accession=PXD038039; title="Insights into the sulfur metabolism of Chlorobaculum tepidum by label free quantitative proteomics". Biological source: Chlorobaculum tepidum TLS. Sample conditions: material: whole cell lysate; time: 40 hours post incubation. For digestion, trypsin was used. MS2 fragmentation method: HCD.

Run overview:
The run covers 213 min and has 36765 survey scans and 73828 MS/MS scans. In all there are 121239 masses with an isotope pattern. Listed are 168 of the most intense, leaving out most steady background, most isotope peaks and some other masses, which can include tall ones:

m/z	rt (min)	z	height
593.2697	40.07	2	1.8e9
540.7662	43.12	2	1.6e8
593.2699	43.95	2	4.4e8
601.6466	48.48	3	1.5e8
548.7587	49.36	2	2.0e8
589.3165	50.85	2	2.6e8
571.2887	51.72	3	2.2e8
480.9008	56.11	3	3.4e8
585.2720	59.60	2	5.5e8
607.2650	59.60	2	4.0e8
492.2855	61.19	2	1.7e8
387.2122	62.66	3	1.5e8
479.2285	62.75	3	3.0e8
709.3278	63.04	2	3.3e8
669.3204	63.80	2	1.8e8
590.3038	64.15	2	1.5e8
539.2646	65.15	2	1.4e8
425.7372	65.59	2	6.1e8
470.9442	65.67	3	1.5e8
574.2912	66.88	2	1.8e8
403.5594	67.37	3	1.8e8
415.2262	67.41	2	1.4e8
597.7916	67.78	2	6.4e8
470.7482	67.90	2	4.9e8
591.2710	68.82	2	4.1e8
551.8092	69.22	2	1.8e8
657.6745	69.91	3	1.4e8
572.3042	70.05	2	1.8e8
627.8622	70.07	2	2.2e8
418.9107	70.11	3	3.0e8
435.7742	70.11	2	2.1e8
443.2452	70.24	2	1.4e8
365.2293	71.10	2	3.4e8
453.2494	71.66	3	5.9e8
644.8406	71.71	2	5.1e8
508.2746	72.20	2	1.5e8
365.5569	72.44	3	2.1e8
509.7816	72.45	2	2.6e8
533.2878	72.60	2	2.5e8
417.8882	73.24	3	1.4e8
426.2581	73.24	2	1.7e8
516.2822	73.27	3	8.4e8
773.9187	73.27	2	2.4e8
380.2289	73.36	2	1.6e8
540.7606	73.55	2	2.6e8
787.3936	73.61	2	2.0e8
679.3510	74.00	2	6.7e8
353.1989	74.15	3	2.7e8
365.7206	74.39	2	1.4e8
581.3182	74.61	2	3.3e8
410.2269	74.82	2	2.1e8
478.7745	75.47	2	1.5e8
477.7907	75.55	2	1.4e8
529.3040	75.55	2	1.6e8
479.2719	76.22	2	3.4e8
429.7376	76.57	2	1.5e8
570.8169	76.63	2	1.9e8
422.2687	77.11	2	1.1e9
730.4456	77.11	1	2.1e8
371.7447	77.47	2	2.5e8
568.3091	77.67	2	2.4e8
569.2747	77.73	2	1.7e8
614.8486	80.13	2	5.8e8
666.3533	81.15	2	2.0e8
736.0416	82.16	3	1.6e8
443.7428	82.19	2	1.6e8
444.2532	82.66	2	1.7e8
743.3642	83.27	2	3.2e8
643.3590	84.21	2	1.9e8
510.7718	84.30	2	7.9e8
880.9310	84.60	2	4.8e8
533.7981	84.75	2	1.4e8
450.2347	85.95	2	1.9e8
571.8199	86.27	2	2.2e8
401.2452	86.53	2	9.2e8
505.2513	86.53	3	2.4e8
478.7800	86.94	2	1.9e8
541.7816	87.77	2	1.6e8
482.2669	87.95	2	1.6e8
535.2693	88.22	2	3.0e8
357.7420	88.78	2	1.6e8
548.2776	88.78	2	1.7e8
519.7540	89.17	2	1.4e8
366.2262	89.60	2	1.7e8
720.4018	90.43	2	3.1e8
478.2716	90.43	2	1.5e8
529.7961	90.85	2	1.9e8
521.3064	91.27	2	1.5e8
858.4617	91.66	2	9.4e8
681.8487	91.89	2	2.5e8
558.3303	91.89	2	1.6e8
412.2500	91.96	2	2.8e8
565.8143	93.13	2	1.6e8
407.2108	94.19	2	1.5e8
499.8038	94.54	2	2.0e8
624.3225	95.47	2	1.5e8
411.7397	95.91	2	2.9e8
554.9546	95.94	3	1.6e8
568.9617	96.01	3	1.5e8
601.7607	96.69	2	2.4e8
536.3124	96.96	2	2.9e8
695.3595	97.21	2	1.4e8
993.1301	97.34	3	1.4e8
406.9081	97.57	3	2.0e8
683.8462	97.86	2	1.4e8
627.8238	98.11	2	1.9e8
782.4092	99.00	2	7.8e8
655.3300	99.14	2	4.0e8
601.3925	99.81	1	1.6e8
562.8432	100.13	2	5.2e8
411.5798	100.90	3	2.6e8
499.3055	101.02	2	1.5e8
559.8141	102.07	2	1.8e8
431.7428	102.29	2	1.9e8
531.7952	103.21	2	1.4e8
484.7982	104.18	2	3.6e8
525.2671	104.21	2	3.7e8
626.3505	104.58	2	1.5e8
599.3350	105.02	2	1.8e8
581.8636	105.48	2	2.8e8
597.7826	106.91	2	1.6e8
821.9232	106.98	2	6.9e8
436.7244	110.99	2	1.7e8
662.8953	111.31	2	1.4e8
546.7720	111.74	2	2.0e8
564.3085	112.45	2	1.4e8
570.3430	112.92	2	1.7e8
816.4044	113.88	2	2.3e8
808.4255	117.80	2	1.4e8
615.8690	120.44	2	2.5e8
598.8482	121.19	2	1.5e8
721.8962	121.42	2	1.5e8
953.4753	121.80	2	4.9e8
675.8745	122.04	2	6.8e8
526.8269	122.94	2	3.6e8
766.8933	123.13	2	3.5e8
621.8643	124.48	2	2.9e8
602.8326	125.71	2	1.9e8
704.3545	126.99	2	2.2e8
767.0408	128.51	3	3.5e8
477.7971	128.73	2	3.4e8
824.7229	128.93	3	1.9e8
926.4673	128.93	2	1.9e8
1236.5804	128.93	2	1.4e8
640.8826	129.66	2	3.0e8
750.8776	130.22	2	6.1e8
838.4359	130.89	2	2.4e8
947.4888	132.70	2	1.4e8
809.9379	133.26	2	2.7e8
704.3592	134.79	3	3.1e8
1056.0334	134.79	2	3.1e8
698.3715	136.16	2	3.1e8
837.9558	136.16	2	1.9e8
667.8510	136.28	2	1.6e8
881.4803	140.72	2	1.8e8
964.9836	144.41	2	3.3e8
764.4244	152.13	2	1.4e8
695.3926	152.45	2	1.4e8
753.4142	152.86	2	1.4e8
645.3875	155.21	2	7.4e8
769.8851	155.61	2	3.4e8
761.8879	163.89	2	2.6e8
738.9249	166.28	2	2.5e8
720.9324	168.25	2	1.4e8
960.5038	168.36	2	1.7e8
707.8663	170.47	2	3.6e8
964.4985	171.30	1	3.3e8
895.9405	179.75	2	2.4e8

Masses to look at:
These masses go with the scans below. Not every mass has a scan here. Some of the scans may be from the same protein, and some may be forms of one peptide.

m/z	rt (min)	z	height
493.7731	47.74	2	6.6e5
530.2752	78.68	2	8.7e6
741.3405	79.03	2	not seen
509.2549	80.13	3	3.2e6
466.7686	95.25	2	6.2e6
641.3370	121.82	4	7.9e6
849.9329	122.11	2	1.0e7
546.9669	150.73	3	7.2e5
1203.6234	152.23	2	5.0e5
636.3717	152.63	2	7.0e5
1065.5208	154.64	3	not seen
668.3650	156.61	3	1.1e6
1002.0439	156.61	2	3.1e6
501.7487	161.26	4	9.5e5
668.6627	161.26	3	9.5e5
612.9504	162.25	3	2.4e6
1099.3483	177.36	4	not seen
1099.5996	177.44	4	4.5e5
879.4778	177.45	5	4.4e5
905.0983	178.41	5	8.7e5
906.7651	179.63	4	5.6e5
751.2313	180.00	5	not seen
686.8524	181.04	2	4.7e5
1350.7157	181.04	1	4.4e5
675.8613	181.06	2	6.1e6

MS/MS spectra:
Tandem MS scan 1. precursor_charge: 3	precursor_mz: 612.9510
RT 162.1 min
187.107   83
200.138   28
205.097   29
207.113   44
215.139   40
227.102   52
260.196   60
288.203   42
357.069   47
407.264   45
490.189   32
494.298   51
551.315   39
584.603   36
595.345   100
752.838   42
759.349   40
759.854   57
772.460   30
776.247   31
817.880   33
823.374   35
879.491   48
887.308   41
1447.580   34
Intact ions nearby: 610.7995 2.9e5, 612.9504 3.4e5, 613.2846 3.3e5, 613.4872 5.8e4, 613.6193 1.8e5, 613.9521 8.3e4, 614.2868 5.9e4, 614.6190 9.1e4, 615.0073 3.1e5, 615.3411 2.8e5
Peak assignments: nothing assigned
Sequences that fit: unassigned

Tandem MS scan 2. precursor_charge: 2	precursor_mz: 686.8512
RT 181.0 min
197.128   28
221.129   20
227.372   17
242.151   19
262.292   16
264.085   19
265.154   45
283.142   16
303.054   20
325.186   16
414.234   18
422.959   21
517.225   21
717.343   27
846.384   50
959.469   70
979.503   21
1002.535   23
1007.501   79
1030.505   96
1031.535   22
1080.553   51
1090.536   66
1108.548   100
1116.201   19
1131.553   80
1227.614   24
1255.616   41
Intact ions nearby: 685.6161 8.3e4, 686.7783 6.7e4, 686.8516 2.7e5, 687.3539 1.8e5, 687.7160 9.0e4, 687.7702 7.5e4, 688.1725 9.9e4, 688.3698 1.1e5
Peak assignments:
y2 265.15
y4 517.23
y6 717.34
y7 846.38
y8 959.47
y9 1030.51
y10 1131.55
b3 242.15
b5 414.23
b10 1007.50
b11 1108.55
b12 1255.62
b4-H2O 325.19
b11-H2O 1090.54
a10 979.50
a11 1080.55
a12 1227.61
Sequences that fit: {"AGLTALESIETFV plus a sodium ion in place of a proton (+21.982 Da), site not determined": 0.90}

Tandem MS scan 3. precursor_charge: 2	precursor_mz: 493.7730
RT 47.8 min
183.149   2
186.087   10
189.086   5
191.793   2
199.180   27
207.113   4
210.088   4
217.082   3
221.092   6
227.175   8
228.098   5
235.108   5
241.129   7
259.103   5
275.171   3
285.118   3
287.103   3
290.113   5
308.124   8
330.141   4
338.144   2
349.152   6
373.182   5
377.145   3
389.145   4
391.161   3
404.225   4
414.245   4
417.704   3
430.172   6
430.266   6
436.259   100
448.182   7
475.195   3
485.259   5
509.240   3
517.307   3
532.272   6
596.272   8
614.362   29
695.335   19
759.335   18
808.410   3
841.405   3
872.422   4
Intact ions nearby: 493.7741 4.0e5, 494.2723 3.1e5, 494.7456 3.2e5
Peak assignments:
y4 404.23
y5 517.31
y6 614.36
y8 2+ 436.26
b2 217.08
b3 373.18
a2 189.09
parent-NH3 2+ 485.26
Sequences that fit: {"DTRPIAGTR": 0.99}

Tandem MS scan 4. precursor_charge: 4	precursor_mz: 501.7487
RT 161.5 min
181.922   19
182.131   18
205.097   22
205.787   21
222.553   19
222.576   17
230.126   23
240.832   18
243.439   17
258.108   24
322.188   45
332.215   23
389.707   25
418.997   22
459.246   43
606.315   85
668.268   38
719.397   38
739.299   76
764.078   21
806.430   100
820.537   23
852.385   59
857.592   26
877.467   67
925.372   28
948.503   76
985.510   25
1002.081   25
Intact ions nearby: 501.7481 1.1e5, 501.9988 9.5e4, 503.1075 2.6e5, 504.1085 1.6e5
Peak assignments:
y2 322.19
y3 459.25
y3 2+ 230.13
y4 606.32
y5 719.40
y6 806.43
y7 877.47
y8 948.50
b2 205.10
b10-H2O 925.37
int(ADA) 258.11
Sequences that fit: {"GFTDGHADAALAASIFHFR": 0.90}

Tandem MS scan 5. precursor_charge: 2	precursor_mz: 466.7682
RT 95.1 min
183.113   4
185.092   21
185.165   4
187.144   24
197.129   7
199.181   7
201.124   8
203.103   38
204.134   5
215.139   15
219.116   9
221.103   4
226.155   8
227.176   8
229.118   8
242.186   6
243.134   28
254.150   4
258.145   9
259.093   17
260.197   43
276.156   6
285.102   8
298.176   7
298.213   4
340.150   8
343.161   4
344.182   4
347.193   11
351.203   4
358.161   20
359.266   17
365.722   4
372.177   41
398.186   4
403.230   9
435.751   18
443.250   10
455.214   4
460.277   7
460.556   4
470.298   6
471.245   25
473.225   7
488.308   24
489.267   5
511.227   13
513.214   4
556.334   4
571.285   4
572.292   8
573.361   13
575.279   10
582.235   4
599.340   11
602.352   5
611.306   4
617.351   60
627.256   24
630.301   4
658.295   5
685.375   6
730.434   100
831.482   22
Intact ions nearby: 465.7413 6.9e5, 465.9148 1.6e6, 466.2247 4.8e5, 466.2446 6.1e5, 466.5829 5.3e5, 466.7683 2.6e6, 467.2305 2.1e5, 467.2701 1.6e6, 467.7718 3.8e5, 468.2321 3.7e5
Peak assignments:
y2 260.20
y3 359.27
y4 488.31
y5 617.35
y6 730.43
y6 2+ 365.72
y7 831.48
b2 203.10
y2-H2O 242.19
y4-H2O 470.30
y5-H2O 599.34
b2-H2O 185.09
b3-H2O 298.18
int(TL-CO) 187.14
int(TL-H2O) 197.13
int(EV-CO) 201.12
int(TL) 215.14
int(EV) 229.12
int(LE) 243.13
int(EE) 259.09
int(EEV-H2O) 340.15
int(TLE) 344.18
int(EEV) 358.16
int(LEE) 372.18
int(LEEV) 471.25
int(TLEE) 473.23
Sequences that fit: {"TTLEEVLK": 0.99}
Probably co-isolated: M(+15.99)HLDNPVILAEK, 3+, precursor 465.91. Ions: y2 276.16, b2 285.10, y3 347.19, b3 398.19, y4 460.28, b4 513.21, y5 573.36, b5 627.26

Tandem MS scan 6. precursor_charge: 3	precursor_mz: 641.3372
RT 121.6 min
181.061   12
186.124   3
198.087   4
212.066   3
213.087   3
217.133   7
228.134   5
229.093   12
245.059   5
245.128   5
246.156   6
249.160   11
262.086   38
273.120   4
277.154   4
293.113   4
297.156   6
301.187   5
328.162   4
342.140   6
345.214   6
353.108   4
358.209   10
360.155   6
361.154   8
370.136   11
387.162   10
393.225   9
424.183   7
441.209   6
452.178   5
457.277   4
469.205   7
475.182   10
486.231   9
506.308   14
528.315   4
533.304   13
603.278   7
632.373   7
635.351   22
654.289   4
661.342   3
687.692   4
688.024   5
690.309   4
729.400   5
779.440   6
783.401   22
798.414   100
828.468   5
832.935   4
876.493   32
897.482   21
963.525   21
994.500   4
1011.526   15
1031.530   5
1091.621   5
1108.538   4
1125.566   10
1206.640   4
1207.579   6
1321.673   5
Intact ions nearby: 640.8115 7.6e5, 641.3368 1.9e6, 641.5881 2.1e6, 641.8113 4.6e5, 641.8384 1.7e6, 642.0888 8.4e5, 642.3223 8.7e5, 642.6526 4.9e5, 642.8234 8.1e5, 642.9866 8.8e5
Peak assignments:
y5 635.35
b9 2+ 457.28
Sequences that fit: {"IAKIGTVETNEMM(+15.99)VIEK": 0.50, "IAKIGTVETNEM(+15.99)MVIEK": 0.05, "something else": 0.45}
Same sequence; the site is what is uncertain.
Probably co-isolated: GGLYIPDTGKEKPMYGEVVAVGPGK, 4+, precursor 641.34. Ions: b3 228.13, y3 301.19, y4 358.21, y6 528.32

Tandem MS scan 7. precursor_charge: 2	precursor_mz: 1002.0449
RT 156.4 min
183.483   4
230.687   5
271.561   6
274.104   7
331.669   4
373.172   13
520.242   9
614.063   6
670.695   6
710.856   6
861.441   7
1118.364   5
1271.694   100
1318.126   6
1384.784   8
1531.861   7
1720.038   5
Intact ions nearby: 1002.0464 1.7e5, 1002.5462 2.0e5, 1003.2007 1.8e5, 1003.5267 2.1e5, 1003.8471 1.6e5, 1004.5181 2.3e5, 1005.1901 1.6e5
Peak assignments:
y9 861.44
y13 1271.69
y14 1384.78
y15 1531.86
b4 373.17
int(SGE) 274.10
Sequences that fit: {"VSGEVFIPLTVGGGISSVER": 0.90}

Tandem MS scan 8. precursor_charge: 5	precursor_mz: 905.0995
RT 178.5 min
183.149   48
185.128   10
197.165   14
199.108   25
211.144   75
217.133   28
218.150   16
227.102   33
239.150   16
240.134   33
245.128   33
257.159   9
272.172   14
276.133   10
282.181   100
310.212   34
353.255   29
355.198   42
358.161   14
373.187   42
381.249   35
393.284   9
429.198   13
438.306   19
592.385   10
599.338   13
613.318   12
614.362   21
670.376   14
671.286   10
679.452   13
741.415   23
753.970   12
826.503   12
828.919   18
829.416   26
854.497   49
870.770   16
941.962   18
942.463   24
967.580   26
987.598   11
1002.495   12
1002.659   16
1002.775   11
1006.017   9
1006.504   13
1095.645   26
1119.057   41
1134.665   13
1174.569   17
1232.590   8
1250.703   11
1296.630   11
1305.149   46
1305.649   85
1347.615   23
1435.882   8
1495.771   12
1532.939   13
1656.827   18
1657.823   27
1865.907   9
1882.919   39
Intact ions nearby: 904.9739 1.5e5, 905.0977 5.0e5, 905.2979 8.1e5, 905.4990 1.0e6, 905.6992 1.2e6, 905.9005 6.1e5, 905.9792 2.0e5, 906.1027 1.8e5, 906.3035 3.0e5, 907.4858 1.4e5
Peak assignments:
y2 218.15
y11 1347.62
y14 1656.83
y14 2+ 828.92
y16 1882.92
y16 2+ 941.96
y17 2+ 1006.02
y19 2+ 1119.06
y22 2+ 1305.15
b5 599.34
b6 670.38
b7 741.42
b8 854.50
b9 967.58
b10 1095.65
b14 1532.94
y16-NH3 1865.91
y20-NH3 2+ 1174.57
y22-NH3 2+ 1296.63
b21-NH3 2+ 1134.67
a8 826.50
int(PAL) 282.18
int(PLV) 310.21
int(PEK) 355.20
int(IDE) 358.16
int(PFQ) 373.19
int(LVPA) 381.25
int(DELA) 429.20
int(KPLV) 438.31
y14 2+ isotope 829.42
y16 2+ isotope 942.46
y22 2+ isotope 1305.65
y14 isotope 1657.82
Sequences that fit: {"KIDELAALLQKPLVPALVPFQPEKPEPVISNTTRDEYYAK": 0.90}

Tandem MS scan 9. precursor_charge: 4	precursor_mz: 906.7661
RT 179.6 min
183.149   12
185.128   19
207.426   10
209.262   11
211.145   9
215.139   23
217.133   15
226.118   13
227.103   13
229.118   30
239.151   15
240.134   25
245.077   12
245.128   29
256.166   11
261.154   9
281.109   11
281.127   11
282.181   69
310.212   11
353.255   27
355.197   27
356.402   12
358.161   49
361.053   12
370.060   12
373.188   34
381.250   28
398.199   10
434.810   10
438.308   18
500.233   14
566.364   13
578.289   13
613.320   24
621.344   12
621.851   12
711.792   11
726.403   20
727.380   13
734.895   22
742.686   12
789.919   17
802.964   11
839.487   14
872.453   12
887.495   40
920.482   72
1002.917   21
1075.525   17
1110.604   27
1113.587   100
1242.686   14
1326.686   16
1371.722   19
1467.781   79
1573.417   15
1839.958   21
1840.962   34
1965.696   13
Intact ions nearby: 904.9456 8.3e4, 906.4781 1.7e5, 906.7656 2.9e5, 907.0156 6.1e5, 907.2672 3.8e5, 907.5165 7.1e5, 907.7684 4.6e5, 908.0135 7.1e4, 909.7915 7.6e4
Peak assignments:
y5 578.29
y8 887.50
y10 1113.59
y11 2+ 621.34
y13 1467.78
y16 1839.96
y16 2+ 920.48
y20 2+ 1110.60
b2 229.12
b3 358.16
b6 613.32
b7 726.40
b8 839.49
int(LAA) 256.17
int(PAL) 282.18
int(PLV) 310.21
int(PEK) 355.20
int(PFQ) 373.19
int(LVPA) 381.25
int(KPLV) 438.31
int(PFQPEK) 727.38
y11 2+ isotope 621.85
y16 isotope 1840.96
Sequences that fit: {"IDELAALLQKPLVPALVPFQPEKPEPVISNTTR": 0.90}

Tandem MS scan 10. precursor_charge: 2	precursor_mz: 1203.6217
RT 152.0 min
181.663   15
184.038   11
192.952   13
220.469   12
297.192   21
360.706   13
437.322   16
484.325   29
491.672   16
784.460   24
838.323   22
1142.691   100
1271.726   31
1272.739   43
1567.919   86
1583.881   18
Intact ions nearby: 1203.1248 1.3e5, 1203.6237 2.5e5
Peak assignments:
y4 484.33
y10 1142.69
y11 1271.73
y14 1567.92
y14 2+ 784.46
b8 838.32
int(PAK) 297.19
y11 isotope 1272.74
Sequences that fit: {"SFSDNTADPAKEPSFILTPLVR at M+1": 0.60, "something else": 0.40}

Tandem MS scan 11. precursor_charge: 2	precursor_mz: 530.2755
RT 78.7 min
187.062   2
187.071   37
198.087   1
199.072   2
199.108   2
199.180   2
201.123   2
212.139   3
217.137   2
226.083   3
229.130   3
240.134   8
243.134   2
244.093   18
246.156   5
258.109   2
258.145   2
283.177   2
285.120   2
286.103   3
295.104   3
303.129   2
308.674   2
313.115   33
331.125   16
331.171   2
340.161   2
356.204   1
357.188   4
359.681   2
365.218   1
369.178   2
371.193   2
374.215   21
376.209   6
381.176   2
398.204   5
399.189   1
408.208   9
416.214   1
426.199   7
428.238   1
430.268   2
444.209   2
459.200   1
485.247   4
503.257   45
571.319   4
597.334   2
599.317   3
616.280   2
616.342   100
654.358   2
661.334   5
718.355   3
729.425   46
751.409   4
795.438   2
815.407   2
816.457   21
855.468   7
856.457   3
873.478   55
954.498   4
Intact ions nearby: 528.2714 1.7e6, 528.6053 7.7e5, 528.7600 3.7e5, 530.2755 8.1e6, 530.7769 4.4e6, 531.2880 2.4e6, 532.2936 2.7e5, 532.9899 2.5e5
Peak assignments:
y2 246.16
y3 374.22
y4 503.26
y5 616.34
y5 2+ 308.67
y6 729.43
y6 2+ 365.22
y7 816.46
y8 873.48
b2 187.07
b3 244.09
b4 331.13
b5 444.21
y2-NH3 229.13
y3-H2O 356.20
y3-NH3 357.19
y4-H2O 485.25
y5-NH3 599.32
y8-H2O 855.47
y8-NH3 856.46
y8-H2O 2+ 428.24
b3-H2O 226.08
b4-H2O 313.12
b5-H2O 426.20
a4 303.13
a5 416.21
int(SI) 201.12
int(GSI-H2O) 240.13
int(LE) 243.13
int(EQ) 258.11
int(GSI) 258.15
int(LEQ) 371.19
Sequences that fit: {"DAGSILEQAR": 0.99}

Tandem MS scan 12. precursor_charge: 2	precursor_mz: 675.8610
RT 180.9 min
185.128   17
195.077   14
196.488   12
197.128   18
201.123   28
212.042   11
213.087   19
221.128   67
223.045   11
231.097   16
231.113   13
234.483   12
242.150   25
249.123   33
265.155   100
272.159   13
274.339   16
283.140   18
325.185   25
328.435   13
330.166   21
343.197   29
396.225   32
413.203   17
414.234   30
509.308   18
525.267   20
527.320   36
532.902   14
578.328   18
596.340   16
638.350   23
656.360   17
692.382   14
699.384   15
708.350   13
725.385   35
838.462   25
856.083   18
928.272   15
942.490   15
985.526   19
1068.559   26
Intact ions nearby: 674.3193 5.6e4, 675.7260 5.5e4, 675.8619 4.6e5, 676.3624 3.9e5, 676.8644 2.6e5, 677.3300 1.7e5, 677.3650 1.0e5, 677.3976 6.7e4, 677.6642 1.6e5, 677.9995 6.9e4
Against scan 2, this peptide measures about 21.98 Da lighter. The peaks in common include that scan's b3, b5 and y2. Shifted by that mass: that scan's b10 to 985.53.
Peak assignments:
y2 265.16
b3 242.15
b4 343.20
b5 414.23
b6 527.32
b7 656.36
b10 985.53
b4-H2O 325.19
b5-H2O 396.23
b6-H2O 509.31
b7-H2O 638.35
b8-H2O 725.39
b9-H2O 838.46
b11-H2O 1068.56
int(AL) 185.13
int(SI) 201.12
int(ET-H2O) 213.09
int(TF-CO) 221.13
int(ET) 231.10
int(TF-H2O) 231.11
int(TF) 249.12
int(GLT) 272.16
int(LES) 330.17
Sequences that fit: {"AGLTALESIETFV": 0.99}

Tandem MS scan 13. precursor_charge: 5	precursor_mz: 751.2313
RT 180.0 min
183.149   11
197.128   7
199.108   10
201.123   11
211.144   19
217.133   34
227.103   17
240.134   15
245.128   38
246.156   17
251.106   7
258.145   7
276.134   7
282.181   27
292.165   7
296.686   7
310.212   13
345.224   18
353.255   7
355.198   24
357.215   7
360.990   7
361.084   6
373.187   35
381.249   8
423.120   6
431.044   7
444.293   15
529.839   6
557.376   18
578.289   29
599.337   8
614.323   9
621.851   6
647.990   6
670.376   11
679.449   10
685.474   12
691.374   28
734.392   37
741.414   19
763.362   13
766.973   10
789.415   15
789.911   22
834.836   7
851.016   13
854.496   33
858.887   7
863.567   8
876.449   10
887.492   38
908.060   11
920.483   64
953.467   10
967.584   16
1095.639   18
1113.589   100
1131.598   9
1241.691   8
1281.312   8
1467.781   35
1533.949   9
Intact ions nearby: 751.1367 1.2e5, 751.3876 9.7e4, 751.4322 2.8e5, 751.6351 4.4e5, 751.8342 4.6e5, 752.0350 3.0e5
Relative to scan 9, the neutral mass is about 128.08 Da heavier. The peaks in common include that scan's y5, y8, y10, y13 and y16 2+. Shifted by that mass: scan 9's b6 to 741.41 (b7 here), b7 to 854.50 (b8 here), b8 to 967.58 (b9 here).
Peak assignments:
y5 578.29
y6 691.37
y8 887.49
y10 1113.59
y11 1241.69
y13 1467.78
y13 2+ 734.39
y16 2+ 920.48
b3 357.22
b5 599.34
b6 670.38
b7 741.41
b8 854.50
b9 967.58
b10 1095.64
b14 2+ 766.97
b16 2+ 851.02
y14-H2O 2+ 789.42
y14-NH3 2+ 789.91
int(PL-CO) 183.15
int(VP) 197.13
int(PE-CO) 199.11
int(IS) 201.12
int(PL) 211.14
int(PF-CO) 217.13
int(PE) 227.10
int(EK-H2O) 240.13
int(PF) 245.13
int(EK) 258.15
int(FQ) 276.13
int(PAL) 282.18
int(PLV) 310.21
int(PEK) 355.20
int(PFQ) 373.19
int(LVPA) 381.25
Sequences that fit: {"KIDELAALLQKPLVPALVPFQPEKPEPVISNTTR": 0.90}

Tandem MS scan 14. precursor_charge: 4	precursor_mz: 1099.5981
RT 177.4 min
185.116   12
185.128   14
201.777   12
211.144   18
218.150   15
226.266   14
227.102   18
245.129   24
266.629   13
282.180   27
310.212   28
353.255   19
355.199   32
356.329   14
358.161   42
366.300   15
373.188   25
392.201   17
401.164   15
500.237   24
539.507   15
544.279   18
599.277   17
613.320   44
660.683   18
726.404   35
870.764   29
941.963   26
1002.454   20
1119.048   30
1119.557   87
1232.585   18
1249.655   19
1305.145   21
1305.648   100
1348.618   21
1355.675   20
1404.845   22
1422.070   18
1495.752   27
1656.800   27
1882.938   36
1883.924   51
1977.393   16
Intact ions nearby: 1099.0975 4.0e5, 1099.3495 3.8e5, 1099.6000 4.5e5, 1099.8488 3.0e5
Peak assignments:
y2 218.15
y4 544.28
y16 2+ 941.96
y19 2+ 1119.05
y22 2+ 1305.15
b3 358.16
b6 613.32
b7 726.40
b13 1404.85
int(PAL) 282.18
int(PLV) 310.21
int(PEK) 355.20
int(PFQ) 373.19
y19 2+ isotope 1119.56
y22 2+ isotope 1305.65
Sequences that fit: {"IDELAALLQKPLVPALVPFQPEKPEPVISNTTRDEYYAK at M+2": 0.65, "IDELAALLQKPLVPALVPFQ(+0.98)PEKPEPVISNTTRDEYYAK at M+1": 0.15, "IDELAALLQKPLVPALVPFQPEKPEPVISN(+0.98)TTRDEYYAK at M+1": 0.10}
A deamidated peptide is hard to tell from a heavier isotope of the unmodified one.

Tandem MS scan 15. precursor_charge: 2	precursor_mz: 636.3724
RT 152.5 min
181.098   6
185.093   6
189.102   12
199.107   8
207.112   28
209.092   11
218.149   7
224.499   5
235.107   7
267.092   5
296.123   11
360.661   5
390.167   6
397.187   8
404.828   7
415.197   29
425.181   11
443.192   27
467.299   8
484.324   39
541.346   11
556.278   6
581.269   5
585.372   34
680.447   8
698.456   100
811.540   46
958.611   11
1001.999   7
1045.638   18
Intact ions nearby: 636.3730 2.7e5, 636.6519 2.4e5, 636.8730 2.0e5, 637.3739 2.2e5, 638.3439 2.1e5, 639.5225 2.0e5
Peak assignments:
y4 484.32
y5 585.37
y6 698.46
y7 811.54
y8 958.61
y9 1045.64
y4-NH3 467.30
y6-H2O 680.45
b2-H2O 209.09
b3-H2O 296.12
b4-H2O 443.19
b5-H2O 556.28
a2 199.11
int(PS) 185.09
int(SF-CO) 207.11
int(SF) 235.11
Sequences that fit: {"EPSFILTPLVR": 0.99}

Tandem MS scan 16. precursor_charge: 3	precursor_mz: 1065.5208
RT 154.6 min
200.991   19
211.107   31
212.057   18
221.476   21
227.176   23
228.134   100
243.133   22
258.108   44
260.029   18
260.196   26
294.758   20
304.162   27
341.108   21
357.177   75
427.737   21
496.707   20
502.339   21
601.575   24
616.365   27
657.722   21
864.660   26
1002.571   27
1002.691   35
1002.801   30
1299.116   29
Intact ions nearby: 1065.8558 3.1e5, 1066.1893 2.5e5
Peak assignments:
y2 260.20
y5 616.37
y23 2+ 1299.12
b2 228.13
b3 357.18
b2-NH3 211.11
int(AGE) 258.11
Sequences that fit: {"VQELGAGEILLTSMDRDGTQEGYDNEILK": 0.60, "something else": 0.40}

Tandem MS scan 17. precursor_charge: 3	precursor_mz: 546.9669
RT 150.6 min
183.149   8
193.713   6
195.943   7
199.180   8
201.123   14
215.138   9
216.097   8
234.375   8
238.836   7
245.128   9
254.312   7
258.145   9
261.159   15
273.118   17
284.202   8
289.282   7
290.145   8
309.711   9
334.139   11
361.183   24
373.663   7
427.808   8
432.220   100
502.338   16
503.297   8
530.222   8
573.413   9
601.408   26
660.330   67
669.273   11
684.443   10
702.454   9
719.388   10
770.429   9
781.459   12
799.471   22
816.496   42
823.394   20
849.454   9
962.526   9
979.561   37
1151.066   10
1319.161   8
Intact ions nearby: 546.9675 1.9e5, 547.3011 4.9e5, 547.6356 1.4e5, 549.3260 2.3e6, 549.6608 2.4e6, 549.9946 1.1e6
Peak assignments:
y2 290.15
y3 361.18
y4 432.22
y6 660.33
y7 823.39
b4 502.34
b5 601.41
b6 702.45
b7 816.50
b8 979.56
y2-NH3 273.12
y5-NH3 530.22
b6-H2O 684.44
b7-NH3 799.47
b8-NH3 962.53
a5 573.41
int(VT) 201.12
int(TN) 216.10
int(LF) 261.16
Sequences that fit: {"KLFLVTNYLDAADR": 0.99}

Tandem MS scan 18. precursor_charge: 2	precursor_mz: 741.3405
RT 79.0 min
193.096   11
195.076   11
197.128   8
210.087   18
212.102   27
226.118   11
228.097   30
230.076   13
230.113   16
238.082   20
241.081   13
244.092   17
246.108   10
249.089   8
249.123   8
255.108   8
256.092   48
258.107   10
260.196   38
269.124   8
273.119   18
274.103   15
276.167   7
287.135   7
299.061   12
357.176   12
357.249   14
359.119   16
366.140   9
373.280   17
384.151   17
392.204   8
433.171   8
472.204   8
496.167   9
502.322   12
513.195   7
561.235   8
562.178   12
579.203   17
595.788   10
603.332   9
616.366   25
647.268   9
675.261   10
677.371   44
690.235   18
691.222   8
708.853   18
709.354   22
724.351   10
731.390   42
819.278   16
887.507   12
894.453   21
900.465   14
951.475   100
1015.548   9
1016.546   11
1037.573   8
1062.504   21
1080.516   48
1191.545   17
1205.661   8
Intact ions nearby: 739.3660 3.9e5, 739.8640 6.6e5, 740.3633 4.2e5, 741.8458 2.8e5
Peak assignments:
y2 260.20
y3 373.28
y4 502.32
y5 616.37
y6 731.39
y7 894.45
y8 951.48
y9 1080.52
b3 274.10
y9-H2O 1062.50
y10-NH3 1191.55
y10-H2O 2+ 595.79
b3-H2O 256.09
b4-H2O 384.15
b5-H2O 513.20
a3 246.11
int(TQ-H2O) 212.10
int(DN) 230.08
int(TQ) 230.11
int(NE) 244.09
int(QE) 258.11
int(GTQ-H2O) 269.12
int(GTQ) 287.14
int(NEI) 357.18
int(DNE) 359.12
int(DNEI) 472.20
Sequences that fit: {"DGTQEGYDNEILK": 0.99}

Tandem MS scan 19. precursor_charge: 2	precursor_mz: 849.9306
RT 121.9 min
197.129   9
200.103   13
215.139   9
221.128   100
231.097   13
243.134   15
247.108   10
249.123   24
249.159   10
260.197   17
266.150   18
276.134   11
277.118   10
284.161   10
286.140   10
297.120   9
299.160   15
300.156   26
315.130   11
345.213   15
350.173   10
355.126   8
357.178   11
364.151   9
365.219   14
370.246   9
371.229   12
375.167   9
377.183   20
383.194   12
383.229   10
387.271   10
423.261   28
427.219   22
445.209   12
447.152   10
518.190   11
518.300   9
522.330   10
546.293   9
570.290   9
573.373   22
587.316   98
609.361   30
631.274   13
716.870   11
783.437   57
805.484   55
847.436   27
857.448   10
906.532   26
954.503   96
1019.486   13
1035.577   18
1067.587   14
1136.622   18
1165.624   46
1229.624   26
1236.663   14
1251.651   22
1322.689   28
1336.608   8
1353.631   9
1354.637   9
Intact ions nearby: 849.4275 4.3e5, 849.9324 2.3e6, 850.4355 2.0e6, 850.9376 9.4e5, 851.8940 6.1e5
Peak assignments:
y2 260.20
y3 423.26
y4 522.33
y5 609.36
y7 805.48
y8 906.53
y9 1035.58
y10 1136.62
y11 1251.65
y12 1322.69
b2 249.12
b3 377.18
y13-H2O 2+ 716.87
a2 221.13
int(PVS-H2O) 266.15
int(PVS) 284.16
int(QAD) 315.13
int(SVY) 350.17
int(PVSV) 383.23
int(ETPV) 427.22
int(PVSVY) 546.29
Sequences that fit: {"TFQADTETPVSVYLK": 0.99}
Probably co-isolated: IEGVAPLGDPVEM(+15.99)TVR, 2+, precursor 849.94. Ions: b2 243.13, b3 300.16, y7 847.44, y9 1019.49, y11 1229.62

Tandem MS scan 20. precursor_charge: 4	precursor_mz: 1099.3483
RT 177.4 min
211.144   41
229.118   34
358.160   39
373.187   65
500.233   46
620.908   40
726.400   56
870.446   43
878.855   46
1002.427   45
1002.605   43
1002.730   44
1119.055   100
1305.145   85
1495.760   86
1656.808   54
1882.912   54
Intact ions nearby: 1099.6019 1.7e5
Peak assignments:
y14 1656.81
y16 1882.91
y19 2+ 1119.06
y22 2+ 1305.15
b2 229.12
b3 358.16
b7 726.40
int(PL) 211.14
int(PFQ) 373.19
Sequences that fit: {"IDELAALLQKPLVPALVPFQPEKPEPVISNTTRDEYYAK at M+1": 0.60, "something else": 0.40}

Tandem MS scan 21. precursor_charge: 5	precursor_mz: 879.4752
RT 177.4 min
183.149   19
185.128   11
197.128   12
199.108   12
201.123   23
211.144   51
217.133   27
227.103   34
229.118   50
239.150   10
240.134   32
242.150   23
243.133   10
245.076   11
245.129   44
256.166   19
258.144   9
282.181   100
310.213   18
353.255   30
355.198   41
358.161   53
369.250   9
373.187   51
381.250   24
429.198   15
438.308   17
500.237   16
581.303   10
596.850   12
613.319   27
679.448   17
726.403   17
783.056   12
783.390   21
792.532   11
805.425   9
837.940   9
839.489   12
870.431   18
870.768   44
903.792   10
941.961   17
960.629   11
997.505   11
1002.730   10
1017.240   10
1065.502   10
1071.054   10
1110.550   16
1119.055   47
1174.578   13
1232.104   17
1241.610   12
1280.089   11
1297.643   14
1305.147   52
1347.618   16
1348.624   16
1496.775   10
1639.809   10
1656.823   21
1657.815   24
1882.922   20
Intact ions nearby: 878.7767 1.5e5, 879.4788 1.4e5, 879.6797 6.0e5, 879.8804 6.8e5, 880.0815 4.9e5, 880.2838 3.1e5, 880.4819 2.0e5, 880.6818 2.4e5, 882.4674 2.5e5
Compared with scan 8, this peptide measures about 128.12 Da lighter. The peaks in common include scan 8's y11, y14, y16, y16 2+, y19 2+ and y22 2+.
Peak assignments:
y11 1347.62
y14 1656.82
y16 1882.92
y16 2+ 941.96
y19 2+ 1119.06
y22 2+ 1305.15
y22 3+ 870.43
b2 229.12
b3 358.16
b6 613.32
b7 726.40
b8 839.49
b11 2+ 596.85
y14-NH3 1639.81
y17-NH3 2+ 997.51
y19-NH3 2+ 1110.55
y20-NH3 2+ 1174.58
a2 201.12
int(LAA) 256.17
int(PAL) 282.18
int(PLV) 310.21
int(PEK) 355.20
int(LAAL) 369.25
int(PFQ) 373.19
int(LVPA) 381.25
int(DELA) 429.20
int(KPLV) 438.31
y22 3+ isotope 870.77
y11 isotope 1348.62
y14 isotope 1657.82
Sequences that fit: {"IDELAALLQKPLVPALVPFQPEKPEPVISNTTRDEYYAK": 0.90}

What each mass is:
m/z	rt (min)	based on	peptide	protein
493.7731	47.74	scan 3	DTRPIAGTR	trpE
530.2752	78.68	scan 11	DAGSILEQAR	hisF
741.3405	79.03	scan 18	DGTQEGYDNEILK	hisF
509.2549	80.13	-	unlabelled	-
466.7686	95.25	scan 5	TTLEEVLK	hisF
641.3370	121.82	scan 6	IAKIGTVETNEMM(+15.99)VIEK (uncertain)	trpE, if the peptide is right
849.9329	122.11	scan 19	TFQADTETPVSVYLK	trpE
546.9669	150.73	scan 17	KLFLVTNYLDAADR	trpE
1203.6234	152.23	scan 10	SFSDNTADPAKEPSFILTPLVR at M+1 (uncertain)	trpE, if the peptide is right
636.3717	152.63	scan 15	EPSFILTPLVR	trpE
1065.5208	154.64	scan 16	VQELGAGEILLTSMDRDGTQEGYDNEILK (uncertain)	hisF, if the peptide is right
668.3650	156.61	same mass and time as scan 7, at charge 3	VSGEVFIPLTVGGGISSVER	hisF
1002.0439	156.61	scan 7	VSGEVFIPLTVGGGISSVER	hisF
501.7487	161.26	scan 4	GFTDGHADAALAASIFHFR	hisF
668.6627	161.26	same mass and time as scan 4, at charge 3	GFTDGHADAALAASIFHFR	hisF
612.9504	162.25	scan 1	unlabelled	-
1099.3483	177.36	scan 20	IDELAALLQKPLVPALVPFQPEKPEPVISNTTRDEYYAK at M+1 (uncertain)	trpE, if the peptide is right
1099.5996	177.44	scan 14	IDELAALLQKPLVPALVPFQPEKPEPVISNTTRDEYYAK at M+2 (uncertain)	trpE
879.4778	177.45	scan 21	IDELAALLQKPLVPALVPFQPEKPEPVISNTTRDEYYAK	trpE
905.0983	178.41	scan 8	KIDELAALLQKPLVPALVPFQPEKPEPVISNTTRDEYYAK	trpE
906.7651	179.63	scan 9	IDELAALLQKPLVPALVPFQPEKPEPVISNTTR	trpE
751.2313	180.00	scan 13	KIDELAALLQKPLVPALVPFQPEKPEPVISNTTR	trpE
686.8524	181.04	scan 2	AGLTALESIETFV, carrying a sodium ion in place of a proton (+21.982 Da) at an undetermined site	trpE
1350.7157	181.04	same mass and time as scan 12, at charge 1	AGLTALESIETFV	trpE
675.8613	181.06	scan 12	AGLTALESIETFV	trpE

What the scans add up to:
- Scans 2, 3, 8, 9, 12, 13, 14, 15, 17, 19 and 21: 9 peptides of Anthranilate synthase component 1 (trpE, Q8KCH3). These scans cover residues 15-40, 179-192, 198-237, 315-323 and 492-504 of its 504 residues. Scans 6, 10 and 20 may belong here too.
- Scans 4, 5, 7, 11 and 18: 5 peptides of Imidazole glycerol phosphate synthase subunit HisF (hisF, Q8KCB0). These scans cover residues 28-37, 61-88, 176-188 and 213-231 of its 251 residues. Scan 16 may belong here too.